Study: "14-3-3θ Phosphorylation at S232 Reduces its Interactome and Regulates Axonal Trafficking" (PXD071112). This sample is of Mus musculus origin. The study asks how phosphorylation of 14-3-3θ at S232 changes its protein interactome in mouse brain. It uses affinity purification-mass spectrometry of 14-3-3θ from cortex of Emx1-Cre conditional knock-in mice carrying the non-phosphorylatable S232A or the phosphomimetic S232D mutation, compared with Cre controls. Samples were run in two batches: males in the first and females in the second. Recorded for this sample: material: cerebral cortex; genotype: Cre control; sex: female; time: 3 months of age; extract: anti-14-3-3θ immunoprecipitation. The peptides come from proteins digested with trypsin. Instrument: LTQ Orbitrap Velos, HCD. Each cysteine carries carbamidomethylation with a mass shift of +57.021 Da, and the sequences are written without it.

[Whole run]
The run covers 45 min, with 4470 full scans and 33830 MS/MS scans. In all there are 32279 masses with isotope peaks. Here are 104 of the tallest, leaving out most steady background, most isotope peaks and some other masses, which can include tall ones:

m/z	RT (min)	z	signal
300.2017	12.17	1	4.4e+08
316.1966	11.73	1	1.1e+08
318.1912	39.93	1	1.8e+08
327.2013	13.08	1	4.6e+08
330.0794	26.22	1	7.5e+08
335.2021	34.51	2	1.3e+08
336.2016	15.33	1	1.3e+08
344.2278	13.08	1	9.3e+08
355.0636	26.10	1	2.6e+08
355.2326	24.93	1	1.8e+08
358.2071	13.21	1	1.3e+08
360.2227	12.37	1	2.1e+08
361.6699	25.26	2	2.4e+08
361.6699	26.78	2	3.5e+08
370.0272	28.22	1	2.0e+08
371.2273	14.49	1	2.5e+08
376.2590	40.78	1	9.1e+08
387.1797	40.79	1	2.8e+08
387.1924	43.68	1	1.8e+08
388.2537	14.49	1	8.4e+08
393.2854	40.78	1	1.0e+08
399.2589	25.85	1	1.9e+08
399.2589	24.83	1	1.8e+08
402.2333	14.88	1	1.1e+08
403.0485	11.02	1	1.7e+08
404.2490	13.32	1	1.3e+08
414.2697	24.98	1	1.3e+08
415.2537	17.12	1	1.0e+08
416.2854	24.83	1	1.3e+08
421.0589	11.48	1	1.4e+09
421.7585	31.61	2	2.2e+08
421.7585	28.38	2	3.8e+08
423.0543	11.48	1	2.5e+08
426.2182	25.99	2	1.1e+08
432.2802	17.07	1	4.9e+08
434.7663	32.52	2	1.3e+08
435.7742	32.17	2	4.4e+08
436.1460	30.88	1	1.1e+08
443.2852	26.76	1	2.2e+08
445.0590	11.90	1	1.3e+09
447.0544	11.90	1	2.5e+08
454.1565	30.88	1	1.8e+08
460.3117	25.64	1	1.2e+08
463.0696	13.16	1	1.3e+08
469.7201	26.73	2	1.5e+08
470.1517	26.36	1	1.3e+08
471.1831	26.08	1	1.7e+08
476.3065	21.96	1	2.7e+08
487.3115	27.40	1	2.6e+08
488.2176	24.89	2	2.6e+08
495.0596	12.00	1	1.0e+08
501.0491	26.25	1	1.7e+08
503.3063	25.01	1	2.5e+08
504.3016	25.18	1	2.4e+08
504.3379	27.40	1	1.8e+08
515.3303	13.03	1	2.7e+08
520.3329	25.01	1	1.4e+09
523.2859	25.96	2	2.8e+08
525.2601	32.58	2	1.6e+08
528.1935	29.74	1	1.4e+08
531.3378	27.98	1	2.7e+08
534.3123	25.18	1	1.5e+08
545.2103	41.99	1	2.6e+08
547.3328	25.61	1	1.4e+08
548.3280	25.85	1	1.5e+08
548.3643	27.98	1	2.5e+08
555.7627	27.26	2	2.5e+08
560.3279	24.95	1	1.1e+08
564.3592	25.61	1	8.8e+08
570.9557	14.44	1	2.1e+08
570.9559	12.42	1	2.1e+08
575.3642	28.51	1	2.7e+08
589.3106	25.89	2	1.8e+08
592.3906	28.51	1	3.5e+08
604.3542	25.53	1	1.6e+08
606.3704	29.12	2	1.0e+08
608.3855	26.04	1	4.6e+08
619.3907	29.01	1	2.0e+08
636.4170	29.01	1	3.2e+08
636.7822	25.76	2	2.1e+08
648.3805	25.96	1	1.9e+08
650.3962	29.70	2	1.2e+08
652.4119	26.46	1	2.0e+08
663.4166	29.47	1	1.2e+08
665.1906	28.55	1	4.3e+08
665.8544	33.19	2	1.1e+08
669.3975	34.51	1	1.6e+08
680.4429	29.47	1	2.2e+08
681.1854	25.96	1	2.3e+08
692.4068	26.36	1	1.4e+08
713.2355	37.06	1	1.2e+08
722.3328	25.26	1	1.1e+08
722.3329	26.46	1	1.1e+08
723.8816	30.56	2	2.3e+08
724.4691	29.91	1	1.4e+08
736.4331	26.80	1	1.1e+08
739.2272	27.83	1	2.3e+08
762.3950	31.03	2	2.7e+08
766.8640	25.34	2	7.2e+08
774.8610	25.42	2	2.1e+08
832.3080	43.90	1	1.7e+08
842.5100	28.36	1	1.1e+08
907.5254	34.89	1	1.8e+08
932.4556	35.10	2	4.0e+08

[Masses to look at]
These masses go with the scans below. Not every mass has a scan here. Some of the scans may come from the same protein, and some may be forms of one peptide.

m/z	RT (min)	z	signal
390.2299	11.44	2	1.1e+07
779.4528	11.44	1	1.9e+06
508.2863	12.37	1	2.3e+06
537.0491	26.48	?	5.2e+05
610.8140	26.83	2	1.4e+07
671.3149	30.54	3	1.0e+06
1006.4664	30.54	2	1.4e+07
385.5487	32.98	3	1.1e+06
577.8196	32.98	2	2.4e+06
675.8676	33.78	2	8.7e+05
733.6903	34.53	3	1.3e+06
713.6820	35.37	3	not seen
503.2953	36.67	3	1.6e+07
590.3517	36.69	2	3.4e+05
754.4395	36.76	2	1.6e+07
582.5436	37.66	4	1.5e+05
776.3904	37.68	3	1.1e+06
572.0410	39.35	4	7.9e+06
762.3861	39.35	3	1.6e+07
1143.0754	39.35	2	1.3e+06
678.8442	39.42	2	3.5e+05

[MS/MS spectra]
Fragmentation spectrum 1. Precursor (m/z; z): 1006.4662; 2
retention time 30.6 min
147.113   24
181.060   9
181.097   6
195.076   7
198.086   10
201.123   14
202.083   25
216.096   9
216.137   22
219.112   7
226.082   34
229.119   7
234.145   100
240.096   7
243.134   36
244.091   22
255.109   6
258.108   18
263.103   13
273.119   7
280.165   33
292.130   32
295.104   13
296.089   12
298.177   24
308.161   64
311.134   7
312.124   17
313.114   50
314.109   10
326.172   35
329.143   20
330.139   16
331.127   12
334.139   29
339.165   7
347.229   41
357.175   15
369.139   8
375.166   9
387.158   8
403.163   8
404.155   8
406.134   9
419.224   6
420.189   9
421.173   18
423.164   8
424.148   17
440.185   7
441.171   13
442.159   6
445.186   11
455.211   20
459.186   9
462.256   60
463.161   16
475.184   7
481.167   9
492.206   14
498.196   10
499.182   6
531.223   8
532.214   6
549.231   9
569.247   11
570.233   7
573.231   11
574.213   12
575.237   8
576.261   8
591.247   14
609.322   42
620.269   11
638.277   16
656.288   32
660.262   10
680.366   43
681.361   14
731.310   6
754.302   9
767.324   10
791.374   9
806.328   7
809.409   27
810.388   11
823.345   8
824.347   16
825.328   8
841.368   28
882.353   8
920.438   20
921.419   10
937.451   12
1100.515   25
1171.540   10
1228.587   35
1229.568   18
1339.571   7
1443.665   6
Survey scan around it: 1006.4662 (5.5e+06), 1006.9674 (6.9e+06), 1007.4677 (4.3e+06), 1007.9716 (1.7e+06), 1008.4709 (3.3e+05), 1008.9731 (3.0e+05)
Call: [Gln->pyro-Glu]-QTIENSQGAYQEAFDISK
Match confidence: almost certain, 99%
Fragment ions: 147.113 = y(1), 234.145 = y(2), 347.229 = y(3), 462.256 = y(4), 609.322 = y(5), 680.366 = y(6), 809.409 = y(7), 937.451 = y(8), 1100.515 = y(9), 1171.540 = y(10), 1228.587 = y(11), 1443.665 = y(13), 326.172 = b(3), 455.211 = b(4), 569.247 = b(5), 656.288 = b(6), 841.368 = b(8), 216.137 = y(2)-H2O, 920.438 = y(8)-NH3, 195.076 = b(2)-H2O, 308.161 = b(3)-H2O, 638.277 = b(6)-H2O, 767.324 = b(7)-NH3, 823.345 = b(8)-H2O, 824.347 = b(8)-NH3, 298.177 = a(3), 198.086 = SQ-H2O internal, 201.123 = IS internal, 202.083 = NS internal, 216.096 = SQ internal, 219.112 = AF internal, 226.082 = EN-H2O internal, 229.119 = DI internal, 240.096 = QE-H2O internal, 243.134 = IE internal, 244.091 = EN internal, 255.109 = SQG-H2O internal, 258.108 = QE internal, 263.103 = FD internal, 273.119 = SQG internal, 292.130 = YQ internal, 311.134 = QEA-H2O internal, 313.114 = ENS-H2O internal, 329.143 = QEA internal, 330.139 = NSQ internal, 331.127 = ENS internal, 334.139 = AFD internal, 339.165 = IEN-H2O internal, 357.175 = IEN internal, 403.163 = YQE-H2O internal, 420.189 = QGAY internal, 421.173 = YQE internal, 459.186 = ENSQ internal, 492.206 = AYQE internal

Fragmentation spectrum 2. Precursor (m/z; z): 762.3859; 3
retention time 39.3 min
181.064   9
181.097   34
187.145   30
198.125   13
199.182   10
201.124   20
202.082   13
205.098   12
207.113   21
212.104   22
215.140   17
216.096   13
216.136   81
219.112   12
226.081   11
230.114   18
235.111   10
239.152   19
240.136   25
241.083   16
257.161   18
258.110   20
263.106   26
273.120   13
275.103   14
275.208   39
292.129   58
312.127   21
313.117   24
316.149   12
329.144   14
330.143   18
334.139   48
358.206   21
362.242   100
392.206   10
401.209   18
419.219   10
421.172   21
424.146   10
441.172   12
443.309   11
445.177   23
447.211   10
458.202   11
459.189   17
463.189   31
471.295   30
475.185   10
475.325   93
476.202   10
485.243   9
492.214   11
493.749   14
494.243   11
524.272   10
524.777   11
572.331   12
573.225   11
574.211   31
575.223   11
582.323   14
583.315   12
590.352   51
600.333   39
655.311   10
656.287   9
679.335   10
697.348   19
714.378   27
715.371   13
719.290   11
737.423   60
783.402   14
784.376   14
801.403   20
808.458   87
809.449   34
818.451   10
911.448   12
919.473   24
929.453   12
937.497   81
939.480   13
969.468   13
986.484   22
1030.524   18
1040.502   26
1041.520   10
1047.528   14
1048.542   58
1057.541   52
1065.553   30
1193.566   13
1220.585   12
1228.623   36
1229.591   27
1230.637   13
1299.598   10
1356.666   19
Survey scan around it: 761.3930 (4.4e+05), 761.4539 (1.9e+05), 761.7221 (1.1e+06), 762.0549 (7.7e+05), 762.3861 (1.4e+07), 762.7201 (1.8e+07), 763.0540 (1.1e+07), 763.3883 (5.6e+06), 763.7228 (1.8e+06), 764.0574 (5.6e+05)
Call: KQTIENSQGAYQEAFDISKK
Match confidence: almost certain, 99%
Fragment ions: 275.208 = y(2), 362.242 = y(3), 475.325 = y(4), 590.352 = y(5), 737.423 = y(6), 808.458 = y(7), 937.497 = y(8), 1065.553 = y(9), 1228.623 = y(10), 1356.666 = y(12), 257.161 = b(2), 358.206 = b(3), 471.295 = b(4), 600.333 = b(5), 714.378 = b(6), 801.403 = b(7), 401.209 = b(7)(2+), 929.453 = b(8), 986.484 = b(9), 493.749 = b(9)(2+), 1057.541 = b(10), 1220.585 = b(11), 572.331 = y(5)-H2O, 919.473 = y(8)-H2O, 1047.528 = y(9)-H2O, 1048.542 = y(9)-NH3, 524.272 = y(9)-H2O(2+), 524.777 = y(9)-NH3(2+), 239.152 = b(2)-H2O, 240.136 = b(2)-NH3, 582.323 = b(5)-H2O, 583.315 = b(5)-NH3, 697.348 = b(6)-NH3, 783.402 = b(7)-H2O, 784.376 = b(7)-NH3, 392.206 = b(7)-H2O(2+), 911.448 = b(8)-H2O, 969.468 = b(9)-NH3, 485.243 = b(9)-NH3(2+), 1040.502 = b(10)-NH3, 187.145 = TI-CO internal, 198.125 = SK-H2O internal, 201.124 = IS internal, 202.082 = NS internal, 212.104 = QT-H2O internal, 215.140 = TI internal, 216.096 = SQ internal, 216.136 = SK internal, 219.112 = AF internal, 230.114 = QT internal, 258.110 = QE internal, 273.120 = SQG internal, 292.129 = YQ internal, 316.149 = DIS internal, 329.144 = QEA internal, 330.143 = NSQ internal, 334.139 = AFD internal, 421.172 = YQE internal

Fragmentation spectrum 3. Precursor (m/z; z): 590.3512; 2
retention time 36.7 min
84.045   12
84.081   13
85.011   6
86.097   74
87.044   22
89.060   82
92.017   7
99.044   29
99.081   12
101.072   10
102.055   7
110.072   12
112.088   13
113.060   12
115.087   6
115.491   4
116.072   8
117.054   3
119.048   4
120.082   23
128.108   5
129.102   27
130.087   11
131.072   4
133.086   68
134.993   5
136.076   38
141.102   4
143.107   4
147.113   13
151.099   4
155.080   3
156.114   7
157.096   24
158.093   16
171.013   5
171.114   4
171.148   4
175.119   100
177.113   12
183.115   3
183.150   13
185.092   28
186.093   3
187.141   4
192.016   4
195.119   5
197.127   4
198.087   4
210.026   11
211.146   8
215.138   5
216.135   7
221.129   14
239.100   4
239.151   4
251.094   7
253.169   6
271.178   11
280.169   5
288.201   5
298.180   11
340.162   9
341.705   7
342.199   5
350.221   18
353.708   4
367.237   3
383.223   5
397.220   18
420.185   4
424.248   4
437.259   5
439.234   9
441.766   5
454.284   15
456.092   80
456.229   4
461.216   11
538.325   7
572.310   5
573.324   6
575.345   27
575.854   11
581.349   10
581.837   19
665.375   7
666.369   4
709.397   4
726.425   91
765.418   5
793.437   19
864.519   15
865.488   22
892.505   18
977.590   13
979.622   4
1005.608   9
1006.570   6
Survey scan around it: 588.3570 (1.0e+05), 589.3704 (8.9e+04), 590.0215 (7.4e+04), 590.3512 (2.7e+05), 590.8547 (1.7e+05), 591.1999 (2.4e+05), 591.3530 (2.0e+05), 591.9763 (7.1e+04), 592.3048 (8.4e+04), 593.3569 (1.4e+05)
Call: SPLRPNQVIR
Match confidence: almost certain, 99%
Fragment ions: 175.119 = y(1), 288.201 = y(2), 726.425 = y(6), 441.766 = y(7)(2+), 185.092 = b(2), 298.180 = b(3), 454.284 = b(4), 665.375 = b(6), 793.437 = b(7), 397.220 = b(7)(2+), 892.505 = b(8), 158.093 = y(1)-NH3, 271.178 = y(2)-NH3, 709.397 = y(6)-NH3, 865.488 = y(7)-NH3, 538.325 = y(9)-NH3(2+), 280.169 = b(3)-H2O, 437.259 = b(4)-NH3, 157.096 = a(2), 581.349 = p-H2O(2+), 581.837 = p-NH3(2+), 340.162 = PNQ internal, 439.234 = PNQV internal, 84.045 = Imm-Q-NH3, 86.097 = Imm-L/I, 101.072 = Imm-Q, 112.088 = Imm-R-NH3, 186.093 = b(2)+i

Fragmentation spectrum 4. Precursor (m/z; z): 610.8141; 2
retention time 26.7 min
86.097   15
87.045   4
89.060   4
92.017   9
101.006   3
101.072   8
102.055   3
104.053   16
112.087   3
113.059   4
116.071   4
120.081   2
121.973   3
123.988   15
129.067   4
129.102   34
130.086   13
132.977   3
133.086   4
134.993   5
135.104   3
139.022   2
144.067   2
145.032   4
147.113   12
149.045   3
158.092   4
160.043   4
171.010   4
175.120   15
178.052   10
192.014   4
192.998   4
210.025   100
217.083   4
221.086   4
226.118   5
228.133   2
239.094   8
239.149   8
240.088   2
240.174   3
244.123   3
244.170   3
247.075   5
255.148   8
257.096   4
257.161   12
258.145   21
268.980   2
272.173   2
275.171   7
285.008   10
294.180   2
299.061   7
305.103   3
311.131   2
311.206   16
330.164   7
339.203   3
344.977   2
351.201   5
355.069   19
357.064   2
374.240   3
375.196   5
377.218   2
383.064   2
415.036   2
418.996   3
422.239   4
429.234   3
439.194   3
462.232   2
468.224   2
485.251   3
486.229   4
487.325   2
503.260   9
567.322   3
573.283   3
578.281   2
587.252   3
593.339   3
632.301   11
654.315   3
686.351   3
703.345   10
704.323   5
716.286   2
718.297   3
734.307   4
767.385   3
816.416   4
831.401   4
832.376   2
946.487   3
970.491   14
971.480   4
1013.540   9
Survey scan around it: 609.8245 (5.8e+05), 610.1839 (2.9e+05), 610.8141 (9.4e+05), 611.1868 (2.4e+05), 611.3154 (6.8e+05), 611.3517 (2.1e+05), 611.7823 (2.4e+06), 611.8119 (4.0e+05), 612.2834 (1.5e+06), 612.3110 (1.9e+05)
Call: [Delta:H(2)C(2)]-TM[Oxidation]DKSELVQK
Match confidence: about even, 40%
Fragment ions: 147.113 = y(1), 275.171 = y(2), 374.240 = y(3), 487.325 = y(4), 734.307 = b(6), 129.102 = y(1)-H2O, 130.086 = y(1)-NH3, 257.161 = y(2)-H2O, 258.145 = y(2)-NH3, 257.096 = b(2)-H2O, 587.252 = b(5)-H2O, 716.286 = b(6)-H2O, 86.097 = Imm-L/I, 101.072 = Imm-Q, 102.055 = Imm-E, 104.053 = Imm-M

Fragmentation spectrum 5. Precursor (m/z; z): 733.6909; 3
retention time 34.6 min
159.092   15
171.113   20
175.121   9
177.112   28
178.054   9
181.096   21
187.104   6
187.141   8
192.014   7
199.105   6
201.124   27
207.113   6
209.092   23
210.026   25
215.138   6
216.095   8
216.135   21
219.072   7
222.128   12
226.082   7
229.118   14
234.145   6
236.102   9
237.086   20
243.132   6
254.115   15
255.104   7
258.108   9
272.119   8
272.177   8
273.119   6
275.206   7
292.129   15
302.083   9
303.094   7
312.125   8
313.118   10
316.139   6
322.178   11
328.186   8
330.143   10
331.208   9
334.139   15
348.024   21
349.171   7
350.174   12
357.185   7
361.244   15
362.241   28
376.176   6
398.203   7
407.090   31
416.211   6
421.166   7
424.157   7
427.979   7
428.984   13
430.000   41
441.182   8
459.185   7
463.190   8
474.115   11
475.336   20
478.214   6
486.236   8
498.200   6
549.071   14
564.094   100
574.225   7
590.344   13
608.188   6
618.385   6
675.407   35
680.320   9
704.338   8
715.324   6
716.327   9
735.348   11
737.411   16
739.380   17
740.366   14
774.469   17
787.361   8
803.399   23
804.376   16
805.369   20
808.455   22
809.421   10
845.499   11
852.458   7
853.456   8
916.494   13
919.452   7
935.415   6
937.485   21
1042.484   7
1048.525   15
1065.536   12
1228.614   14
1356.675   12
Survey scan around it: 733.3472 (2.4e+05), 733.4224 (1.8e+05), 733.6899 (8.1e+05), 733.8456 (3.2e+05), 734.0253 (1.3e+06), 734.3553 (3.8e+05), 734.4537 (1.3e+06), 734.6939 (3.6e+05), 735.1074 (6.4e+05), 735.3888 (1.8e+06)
Call: [Acetyl]-QTIENSQGAYQEAFDISKK
Match confidence: about even, 40%
Fragment ions: 275.206 = y(2), 362.241 = y(3), 590.344 = y(5), 737.411 = y(6), 808.455 = y(7), 937.485 = y(8), 1065.536 = y(9), 1228.614 = y(10), 1356.675 = y(12), 272.119 = b(2), 715.324 = b(6), 1048.525 = y(9)-NH3, 254.115 = b(2)-H2O

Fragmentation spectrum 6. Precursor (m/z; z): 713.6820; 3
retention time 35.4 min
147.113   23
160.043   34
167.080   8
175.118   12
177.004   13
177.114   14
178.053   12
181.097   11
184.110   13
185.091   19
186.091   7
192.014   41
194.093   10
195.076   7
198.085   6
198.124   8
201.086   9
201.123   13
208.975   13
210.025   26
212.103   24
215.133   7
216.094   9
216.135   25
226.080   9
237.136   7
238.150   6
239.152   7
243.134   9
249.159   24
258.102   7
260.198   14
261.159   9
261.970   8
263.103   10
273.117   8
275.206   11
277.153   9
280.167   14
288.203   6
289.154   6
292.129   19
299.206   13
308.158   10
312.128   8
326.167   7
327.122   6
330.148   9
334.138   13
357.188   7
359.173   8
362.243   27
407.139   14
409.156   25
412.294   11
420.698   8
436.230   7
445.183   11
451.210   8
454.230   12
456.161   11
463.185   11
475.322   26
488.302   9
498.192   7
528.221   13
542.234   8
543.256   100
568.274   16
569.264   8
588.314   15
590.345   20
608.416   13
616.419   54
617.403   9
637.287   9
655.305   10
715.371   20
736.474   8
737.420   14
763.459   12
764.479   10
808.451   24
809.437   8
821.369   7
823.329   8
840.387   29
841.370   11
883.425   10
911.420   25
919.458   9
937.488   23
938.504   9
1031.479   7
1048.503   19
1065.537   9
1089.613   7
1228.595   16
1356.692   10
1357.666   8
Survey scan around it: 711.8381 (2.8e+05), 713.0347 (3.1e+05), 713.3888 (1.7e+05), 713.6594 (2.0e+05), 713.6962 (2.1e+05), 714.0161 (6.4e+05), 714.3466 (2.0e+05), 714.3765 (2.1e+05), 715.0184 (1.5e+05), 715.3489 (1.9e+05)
Relative to scan 2, this peptide measures about 146.11 Da lighter. The peaks in common include that scan's y(3), y(4), y(5), y(6), y(7), y(8), y(9) and y(12). Moved by the same mass: scan 2's b(5) to 454.230 (b(4) here), b(6) to 568.274 (b(5) here), b(7) to 655.305 (b(6) here), b(9) to 840.387 (b(8) here), b(10) to 911.420 (b(9) here).
Call: QT[Dehydrated]IENSQGAYQEAFDISKK
Match confidence: more likely than not, 80%
Fragment ions: 147.113 = y(1), 275.206 = y(2), 362.243 = y(3), 475.322 = y(4), 590.345 = y(5), 737.420 = y(6), 808.451 = y(7), 937.488 = y(8), 1065.537 = y(9), 1356.692 = y(12), 212.103 = b(2), 454.230 = b(4), 568.274 = b(5), 655.305 = b(6), 840.387 = b(8), 911.420 = b(9), 194.093 = b(2)-H2O, 195.076 = b(2)-NH3, 308.158 = b(3)-NH3, 637.287 = b(6)-H2O, 184.110 = a(2), 883.425 = a(9), 273.117 = SQG internal, 292.129 = GAY internal, 334.138 = AFD internal, 463.185 = EAFD internal

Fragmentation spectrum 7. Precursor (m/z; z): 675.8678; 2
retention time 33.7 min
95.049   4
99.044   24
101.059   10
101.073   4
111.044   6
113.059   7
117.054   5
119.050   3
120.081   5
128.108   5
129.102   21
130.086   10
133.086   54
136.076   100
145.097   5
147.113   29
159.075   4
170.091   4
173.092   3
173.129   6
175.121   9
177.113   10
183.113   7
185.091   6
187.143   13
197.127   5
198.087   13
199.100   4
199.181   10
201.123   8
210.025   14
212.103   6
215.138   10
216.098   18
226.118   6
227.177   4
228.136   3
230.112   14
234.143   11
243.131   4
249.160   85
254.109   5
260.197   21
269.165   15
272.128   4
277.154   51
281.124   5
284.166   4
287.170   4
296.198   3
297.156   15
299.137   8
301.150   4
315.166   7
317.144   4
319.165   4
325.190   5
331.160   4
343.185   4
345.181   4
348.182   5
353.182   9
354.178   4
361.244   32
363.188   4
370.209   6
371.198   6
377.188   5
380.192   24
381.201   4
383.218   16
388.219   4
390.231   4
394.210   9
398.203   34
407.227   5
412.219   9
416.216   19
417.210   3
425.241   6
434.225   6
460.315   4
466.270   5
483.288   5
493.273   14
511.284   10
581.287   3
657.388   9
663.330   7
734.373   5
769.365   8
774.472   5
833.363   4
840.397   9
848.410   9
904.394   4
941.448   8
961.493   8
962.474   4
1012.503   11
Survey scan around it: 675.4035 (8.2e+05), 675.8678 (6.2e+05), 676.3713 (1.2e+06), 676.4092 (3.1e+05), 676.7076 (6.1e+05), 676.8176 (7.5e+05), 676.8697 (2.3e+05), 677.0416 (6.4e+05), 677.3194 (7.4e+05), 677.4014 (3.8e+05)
Call: YLILNATQAESK
Match confidence: almost certain, 99%
Fragment ions: 147.113 = y(1), 234.143 = y(2), 363.188 = y(3), 434.225 = y(4), 663.330 = y(6), 734.373 = y(7), 848.410 = y(8), 961.493 = y(9), 277.154 = b(2), 129.102 = y(1)-H2O, 130.086 = y(1)-NH3, 416.216 = y(4)-H2O, 249.160 = a(2), 301.150 = ATQ internal, 136.076 = Imm-Y

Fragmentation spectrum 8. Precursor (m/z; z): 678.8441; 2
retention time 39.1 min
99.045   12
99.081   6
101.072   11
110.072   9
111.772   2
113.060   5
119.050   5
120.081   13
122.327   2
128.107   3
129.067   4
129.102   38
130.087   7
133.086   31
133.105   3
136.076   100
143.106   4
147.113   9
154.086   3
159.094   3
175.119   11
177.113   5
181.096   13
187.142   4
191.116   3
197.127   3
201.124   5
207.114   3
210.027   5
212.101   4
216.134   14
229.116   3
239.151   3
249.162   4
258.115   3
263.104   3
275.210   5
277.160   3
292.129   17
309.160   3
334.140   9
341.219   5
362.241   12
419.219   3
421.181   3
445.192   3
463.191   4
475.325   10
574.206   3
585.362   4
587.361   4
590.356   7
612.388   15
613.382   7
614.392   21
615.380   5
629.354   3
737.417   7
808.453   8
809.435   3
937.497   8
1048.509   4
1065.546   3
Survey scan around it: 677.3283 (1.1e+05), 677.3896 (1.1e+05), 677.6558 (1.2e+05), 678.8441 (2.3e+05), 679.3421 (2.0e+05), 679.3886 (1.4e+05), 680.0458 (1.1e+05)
Relative to scan 2, the neutral mass is about 928.46 Da lighter. Shared peaks include that scan's y(2), y(3), y(4), y(5), y(6), y(7), y(8) and y(9). Moved by the same mass: scan 2's b(11) to 292.129 (b(3) here).
Call: GAYQEAFDISKK
Match confidence: almost certain, 99%
Fragment ions: 147.113 = y(1), 275.210 = y(2), 362.241 = y(3), 475.325 = y(4), 590.356 = y(5), 737.417 = y(6), 808.453 = y(7), 937.497 = y(8), 1065.546 = y(9), 129.067 = b(2), 292.129 = b(3), 129.102 = y(1)-H2O, 130.087 = y(1)-NH3, 101.072 = a(2), 201.124 = IS internal, 216.134 = SK internal, 263.104 = FD internal, 334.140 = AFD internal, 120.081 = Imm-F, 136.076 = Imm-Y

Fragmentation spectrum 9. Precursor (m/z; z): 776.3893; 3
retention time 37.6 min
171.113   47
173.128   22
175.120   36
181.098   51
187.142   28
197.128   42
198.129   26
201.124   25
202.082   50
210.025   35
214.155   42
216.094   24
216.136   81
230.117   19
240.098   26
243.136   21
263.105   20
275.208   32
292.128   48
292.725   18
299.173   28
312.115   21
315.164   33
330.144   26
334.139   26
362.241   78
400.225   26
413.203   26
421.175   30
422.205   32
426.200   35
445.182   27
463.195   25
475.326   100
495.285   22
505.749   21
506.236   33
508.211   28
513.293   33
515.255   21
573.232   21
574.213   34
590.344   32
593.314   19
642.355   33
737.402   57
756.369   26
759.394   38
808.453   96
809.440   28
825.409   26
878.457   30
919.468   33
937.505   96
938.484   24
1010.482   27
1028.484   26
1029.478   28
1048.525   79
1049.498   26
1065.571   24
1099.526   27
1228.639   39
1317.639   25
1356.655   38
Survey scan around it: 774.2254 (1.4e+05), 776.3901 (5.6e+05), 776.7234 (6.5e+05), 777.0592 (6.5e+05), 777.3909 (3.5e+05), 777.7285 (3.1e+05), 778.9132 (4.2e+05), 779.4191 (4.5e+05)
Compared with scan 2, the neutral mass is about 42.01 Da heavier. The peaks in common include that scan's y(3), y(4), y(5), y(7), y(8), y(9), y(10) and y(12). Moved by the same mass: that scan's b(2) to 299.173, b(3) to 400.225, b(5) to 642.355, b(9) to 1028.484, b(10) to 1099.526.
Call: [Acetyl]-KQTIENSQGAYQEAFDISKK
Match confidence: highly likely, 90%
Fragment ions: 275.208 = y(2), 362.241 = y(3), 475.326 = y(4), 590.344 = y(5), 808.453 = y(7), 937.505 = y(8), 1065.571 = y(9), 1228.639 = y(10), 1356.655 = y(12), 171.113 = b(1), 299.173 = b(2), 400.225 = b(3), 642.355 = b(5), 1028.484 = b(9), 1099.526 = b(10), 1048.525 = y(9)-NH3, 495.285 = b(4)-H2O, 825.409 = b(7)-H2O, 413.203 = b(7)-H2O(2+), 1010.482 = b(9)-H2O, 505.749 = b(9)-H2O(2+), 506.236 = b(9)-NH3(2+), 173.128 = IS-CO internal, 201.124 = IS internal, 202.082 = NS internal, 216.136 = SK internal, 243.136 = IE internal, 263.105 = FD internal, 292.128 = YQ internal, 330.144 = NSQ internal, 334.139 = AFD internal, 421.175 = YQE internal

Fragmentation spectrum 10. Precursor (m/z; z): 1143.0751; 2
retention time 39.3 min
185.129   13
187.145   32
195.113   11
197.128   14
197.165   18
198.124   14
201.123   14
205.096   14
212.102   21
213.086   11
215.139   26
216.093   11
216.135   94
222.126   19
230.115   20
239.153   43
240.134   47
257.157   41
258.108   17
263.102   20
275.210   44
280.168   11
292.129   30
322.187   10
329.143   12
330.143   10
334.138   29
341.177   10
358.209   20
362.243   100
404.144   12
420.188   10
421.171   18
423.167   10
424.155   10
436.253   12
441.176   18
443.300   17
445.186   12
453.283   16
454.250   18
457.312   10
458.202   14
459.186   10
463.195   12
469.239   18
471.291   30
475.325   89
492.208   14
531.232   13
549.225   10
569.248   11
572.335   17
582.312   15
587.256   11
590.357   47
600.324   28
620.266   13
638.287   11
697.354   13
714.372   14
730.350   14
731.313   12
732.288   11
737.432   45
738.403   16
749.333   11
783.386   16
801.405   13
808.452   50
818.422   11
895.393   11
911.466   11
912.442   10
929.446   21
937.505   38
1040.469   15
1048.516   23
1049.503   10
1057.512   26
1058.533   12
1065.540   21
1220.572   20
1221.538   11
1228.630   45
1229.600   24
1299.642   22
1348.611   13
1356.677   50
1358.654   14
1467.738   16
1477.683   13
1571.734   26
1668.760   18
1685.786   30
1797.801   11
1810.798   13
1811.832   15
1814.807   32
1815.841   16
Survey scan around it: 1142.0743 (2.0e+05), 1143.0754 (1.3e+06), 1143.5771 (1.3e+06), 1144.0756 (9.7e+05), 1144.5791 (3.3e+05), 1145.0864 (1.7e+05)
The same neutral mass as scan 2, at another charge and at about the same time. Shared peaks include scan 2's y(4), y(5), y(6), y(7), y(8), y(9), y(10) and y(12).
Call: KQTIENSQGAYQEAFDISKK
Match confidence: almost certain, 99%
Fragment ions: 275.210 = y(2), 362.243 = y(3), 475.325 = y(4), 590.357 = y(5), 737.432 = y(6), 808.452 = y(7), 937.505 = y(8), 1065.540 = y(9), 1228.630 = y(10), 1299.642 = y(11), 1356.677 = y(12), 1571.734 = y(14), 1685.786 = y(15), 257.157 = b(2), 358.209 = b(3), 471.291 = b(4), 600.324 = b(5), 714.372 = b(6), 801.405 = b(7), 929.446 = b(8), 1057.512 = b(10), 1220.572 = b(11), 1477.683 = b(13), 1810.798 = b(16), 457.312 = y(4)-H2O, 572.335 = y(5)-H2O, 1048.516 = y(9)-NH3, 1467.738 = y(13)-NH3, 1668.760 = y(15)-NH3, 1797.801 = y(16)-NH3, 239.153 = b(2)-H2O, 240.134 = b(2)-NH3, 341.177 = b(3)-NH3, 453.283 = b(4)-H2O, 582.312 = b(5)-H2O, 697.354 = b(6)-NH3, 783.386 = b(7)-H2O, 911.466 = b(8)-H2O, 912.442 = b(8)-NH3, 730.350 = b(13)-H2O(2+), 187.145 = TI-CO internal, 197.128 = TI-H2O internal, 198.124 = SK-H2O internal, 201.123 = IS internal, 212.102 = QT-H2O internal, 215.139 = TI internal, 216.135 = SK internal, 230.115 = QT internal, 258.108 = QE internal, 263.102 = FD internal, 292.129 = YQ internal, 329.143 = QEA internal, 334.138 = AFD internal, 420.188 = QGAY internal, 421.171 = YQE internal, 492.208 = AYQE internal

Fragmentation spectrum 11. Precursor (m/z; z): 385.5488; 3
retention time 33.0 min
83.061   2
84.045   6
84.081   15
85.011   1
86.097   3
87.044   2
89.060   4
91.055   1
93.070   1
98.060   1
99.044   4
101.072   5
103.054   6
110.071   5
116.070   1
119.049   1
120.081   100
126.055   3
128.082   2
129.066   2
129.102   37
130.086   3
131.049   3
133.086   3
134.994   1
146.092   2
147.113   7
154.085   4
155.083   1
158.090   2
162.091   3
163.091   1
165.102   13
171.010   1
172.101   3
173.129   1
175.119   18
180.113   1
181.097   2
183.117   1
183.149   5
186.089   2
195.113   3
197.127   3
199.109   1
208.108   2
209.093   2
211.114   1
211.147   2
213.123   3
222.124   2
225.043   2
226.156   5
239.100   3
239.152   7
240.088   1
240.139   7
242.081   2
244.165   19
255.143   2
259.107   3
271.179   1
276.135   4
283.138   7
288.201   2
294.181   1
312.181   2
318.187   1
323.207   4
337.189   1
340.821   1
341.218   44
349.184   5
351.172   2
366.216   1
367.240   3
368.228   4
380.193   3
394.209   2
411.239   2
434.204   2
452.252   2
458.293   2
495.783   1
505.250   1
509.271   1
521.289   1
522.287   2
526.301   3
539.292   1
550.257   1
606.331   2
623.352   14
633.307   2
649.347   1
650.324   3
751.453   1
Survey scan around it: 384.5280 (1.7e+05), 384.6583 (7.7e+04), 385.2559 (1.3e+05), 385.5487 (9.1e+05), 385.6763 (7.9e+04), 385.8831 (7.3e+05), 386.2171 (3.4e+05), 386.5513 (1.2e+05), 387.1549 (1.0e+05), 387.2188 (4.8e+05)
Call: FQQKPGQPPK
Match confidence: almost certain, 99%
Fragment ions: 147.113 = y(1), 244.165 = y(2), 341.218 = y(3), 526.301 = y(5), 623.352 = y(6), 312.181 = y(6)(2+), 751.453 = y(7), 276.135 = b(2), 129.102 = y(1)-H2O, 130.086 = y(1)-NH3, 226.156 = y(2)-H2O, 323.207 = y(3)-H2O, 452.252 = y(4)-NH3, 509.271 = y(5)-NH3, 255.143 = y(5)-NH3(2+), 606.331 = y(6)-NH3, 259.107 = b(2)-NH3, 155.083 = PG internal, 186.089 = GQ internal, 195.113 = PP internal, 283.138 = PGQ internal, 380.193 = PGQP internal, 411.239 = QKPG internal, 84.045 = Imm-Q-NH3, 84.081 = Imm-K-NH3, 101.072 = Imm-Q, 120.081 = Imm-F

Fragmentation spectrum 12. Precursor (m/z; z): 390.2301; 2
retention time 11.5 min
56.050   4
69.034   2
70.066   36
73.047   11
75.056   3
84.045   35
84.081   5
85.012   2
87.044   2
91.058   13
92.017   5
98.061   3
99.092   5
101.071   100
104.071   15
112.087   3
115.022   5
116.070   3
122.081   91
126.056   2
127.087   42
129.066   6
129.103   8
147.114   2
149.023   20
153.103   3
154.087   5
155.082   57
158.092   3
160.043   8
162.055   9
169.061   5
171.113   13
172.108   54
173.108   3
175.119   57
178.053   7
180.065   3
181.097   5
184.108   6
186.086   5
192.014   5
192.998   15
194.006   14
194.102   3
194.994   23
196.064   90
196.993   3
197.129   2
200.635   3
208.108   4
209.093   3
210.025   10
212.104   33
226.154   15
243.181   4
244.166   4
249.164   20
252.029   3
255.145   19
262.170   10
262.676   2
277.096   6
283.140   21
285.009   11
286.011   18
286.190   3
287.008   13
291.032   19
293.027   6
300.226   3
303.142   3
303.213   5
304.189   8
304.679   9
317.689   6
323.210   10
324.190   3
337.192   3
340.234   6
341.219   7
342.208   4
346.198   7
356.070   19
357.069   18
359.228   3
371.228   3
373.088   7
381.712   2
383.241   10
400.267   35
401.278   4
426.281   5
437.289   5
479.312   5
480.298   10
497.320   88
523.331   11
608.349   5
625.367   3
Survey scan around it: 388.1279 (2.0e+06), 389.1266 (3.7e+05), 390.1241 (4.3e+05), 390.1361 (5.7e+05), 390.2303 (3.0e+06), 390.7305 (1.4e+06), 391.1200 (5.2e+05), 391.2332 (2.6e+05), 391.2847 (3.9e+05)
Call: PGQPPKR
Match confidence: highly likely, 95%
Fragment ions: 175.119 = y(1), 303.213 = y(2), 400.267 = y(3), 497.320 = y(4), 249.164 = y(4)(2+), 155.082 = b(2), 283.140 = b(3), 158.092 = y(1)-NH3, 286.190 = y(2)-NH3, 383.241 = y(3)-NH3, 479.312 = y(4)-H2O, 480.298 = y(4)-NH3, 608.349 = y(5)-NH3, 304.679 = y(5)-NH3(2+), 127.087 = a(2), 255.145 = a(3), 323.210 = PPK internal, 70.066 = Imm-P, 84.045 = Imm-Q-NH3, 84.081 = Imm-K-NH3, 101.071 = Imm-Q, 112.087 = Imm-R-NH3

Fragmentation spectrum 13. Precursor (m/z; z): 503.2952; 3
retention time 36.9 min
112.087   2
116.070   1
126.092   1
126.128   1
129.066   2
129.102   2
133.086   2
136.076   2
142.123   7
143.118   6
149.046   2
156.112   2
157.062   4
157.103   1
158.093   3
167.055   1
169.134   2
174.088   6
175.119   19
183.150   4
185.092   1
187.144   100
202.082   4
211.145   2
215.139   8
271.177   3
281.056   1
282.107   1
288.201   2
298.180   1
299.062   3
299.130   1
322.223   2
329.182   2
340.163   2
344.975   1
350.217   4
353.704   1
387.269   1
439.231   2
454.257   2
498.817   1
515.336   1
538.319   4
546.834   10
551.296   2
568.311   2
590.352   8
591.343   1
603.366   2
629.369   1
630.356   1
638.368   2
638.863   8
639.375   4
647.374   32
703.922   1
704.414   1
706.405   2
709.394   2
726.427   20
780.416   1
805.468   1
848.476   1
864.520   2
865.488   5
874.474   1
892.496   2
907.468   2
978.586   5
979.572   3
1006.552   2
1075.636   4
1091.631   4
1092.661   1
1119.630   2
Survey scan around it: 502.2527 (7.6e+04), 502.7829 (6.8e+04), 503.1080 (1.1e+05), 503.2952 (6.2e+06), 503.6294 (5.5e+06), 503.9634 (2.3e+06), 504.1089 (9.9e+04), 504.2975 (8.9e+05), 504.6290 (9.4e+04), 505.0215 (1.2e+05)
Relative to scan 3, the neutral mass is about 328.18 Da heavier. The two peak together, so the shorter may have broken off the longer in the ion source. The peaks in common include scan 3's y(1), y(2) and y(6).
Call: TINSPLRPNQVIR
Match confidence: almost certain, 99%
Fragment ions: 175.119 = y(1), 288.201 = y(2), 387.269 = y(3), 515.336 = y(4), 629.369 = y(5), 726.427 = y(6), 1092.661 = y(9), 546.834 = y(9)(2+), 590.352 = y(10)(2+), 647.374 = y(11)(2+), 703.922 = y(12)(2+), 215.139 = b(2), 329.182 = b(3), 158.093 = y(1)-NH3, 271.177 = y(2)-NH3, 709.394 = y(6)-NH3, 865.488 = y(7)-NH3, 978.586 = y(8)-NH3, 1075.636 = y(9)-NH3, 538.319 = y(9)-NH3(2+), 638.368 = y(11)-H2O(2+), 638.863 = y(11)-NH3(2+), 187.144 = a(2), 174.088 = NS-CO internal, 183.150 = PL-CO internal, 185.092 = SP internal, 202.082 = NS internal, 211.145 = PL internal, 340.163 = PNQ internal, 439.231 = PNQV internal, 112.087 = Imm-R-NH3

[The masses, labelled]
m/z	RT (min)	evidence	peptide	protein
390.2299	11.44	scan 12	PGQPPKR	-
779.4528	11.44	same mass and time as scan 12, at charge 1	PGQPPKR	-
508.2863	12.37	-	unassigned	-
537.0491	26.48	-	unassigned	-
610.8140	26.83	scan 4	[Delta:H(2)C(2)]-TM[Oxidation]DKSELVQK (only a guess)	Ywhab, if the peptide is right
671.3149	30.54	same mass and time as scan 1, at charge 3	[Gln->pyro-Glu]-QTIENSQGAYQEAFDISK	Ywhaq
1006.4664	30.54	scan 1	[Gln->pyro-Glu]-QTIENSQGAYQEAFDISK	Ywhaq
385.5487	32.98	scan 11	FQQKPGQPPK	-
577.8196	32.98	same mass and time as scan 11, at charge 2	FQQKPGQPPK	-
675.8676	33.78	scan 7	YLILNATQAESK	Ywhab
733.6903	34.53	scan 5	[Acetyl]-QTIENSQGAYQEAFDISKK (only a guess)	Ywhaq, if the peptide is right
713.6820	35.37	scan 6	QT[Dehydrated]IENSQGAYQEAFDISKK (uncertain)	Ywhaq, if the peptide is right
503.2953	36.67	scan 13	TINSPLRPNQVIR	C1qb
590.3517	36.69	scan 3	SPLRPNQVIR	C1qb
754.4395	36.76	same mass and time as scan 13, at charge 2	TINSPLRPNQVIR	C1qb
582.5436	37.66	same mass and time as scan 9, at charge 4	[Acetyl]-KQTIENSQGAYQEAFDISKK	Ywhaq
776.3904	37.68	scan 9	[Acetyl]-KQTIENSQGAYQEAFDISKK	Ywhaq
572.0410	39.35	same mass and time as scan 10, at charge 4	KQTIENSQGAYQEAFDISKK	Ywhaq
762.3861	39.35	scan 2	KQTIENSQGAYQEAFDISKK	Ywhaq
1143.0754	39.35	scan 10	KQTIENSQGAYQEAFDISKK	Ywhaq
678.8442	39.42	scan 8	GAYQEAFDISKK	Ywhaq

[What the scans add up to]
- Scans 1, 2, 8, 9 and 10: 3 peptides of 14-3-3 protein theta (Ywhaq, P68254). These scans cover residues 139-158 of its 245 residues. Scans 5 and 6 may belong here too.
- Scans 3 and 13: 2 peptides of Complement C1q subcomponent subunit B (C1qb, P14106). These scans cover residues 127-139 of its 253 residues.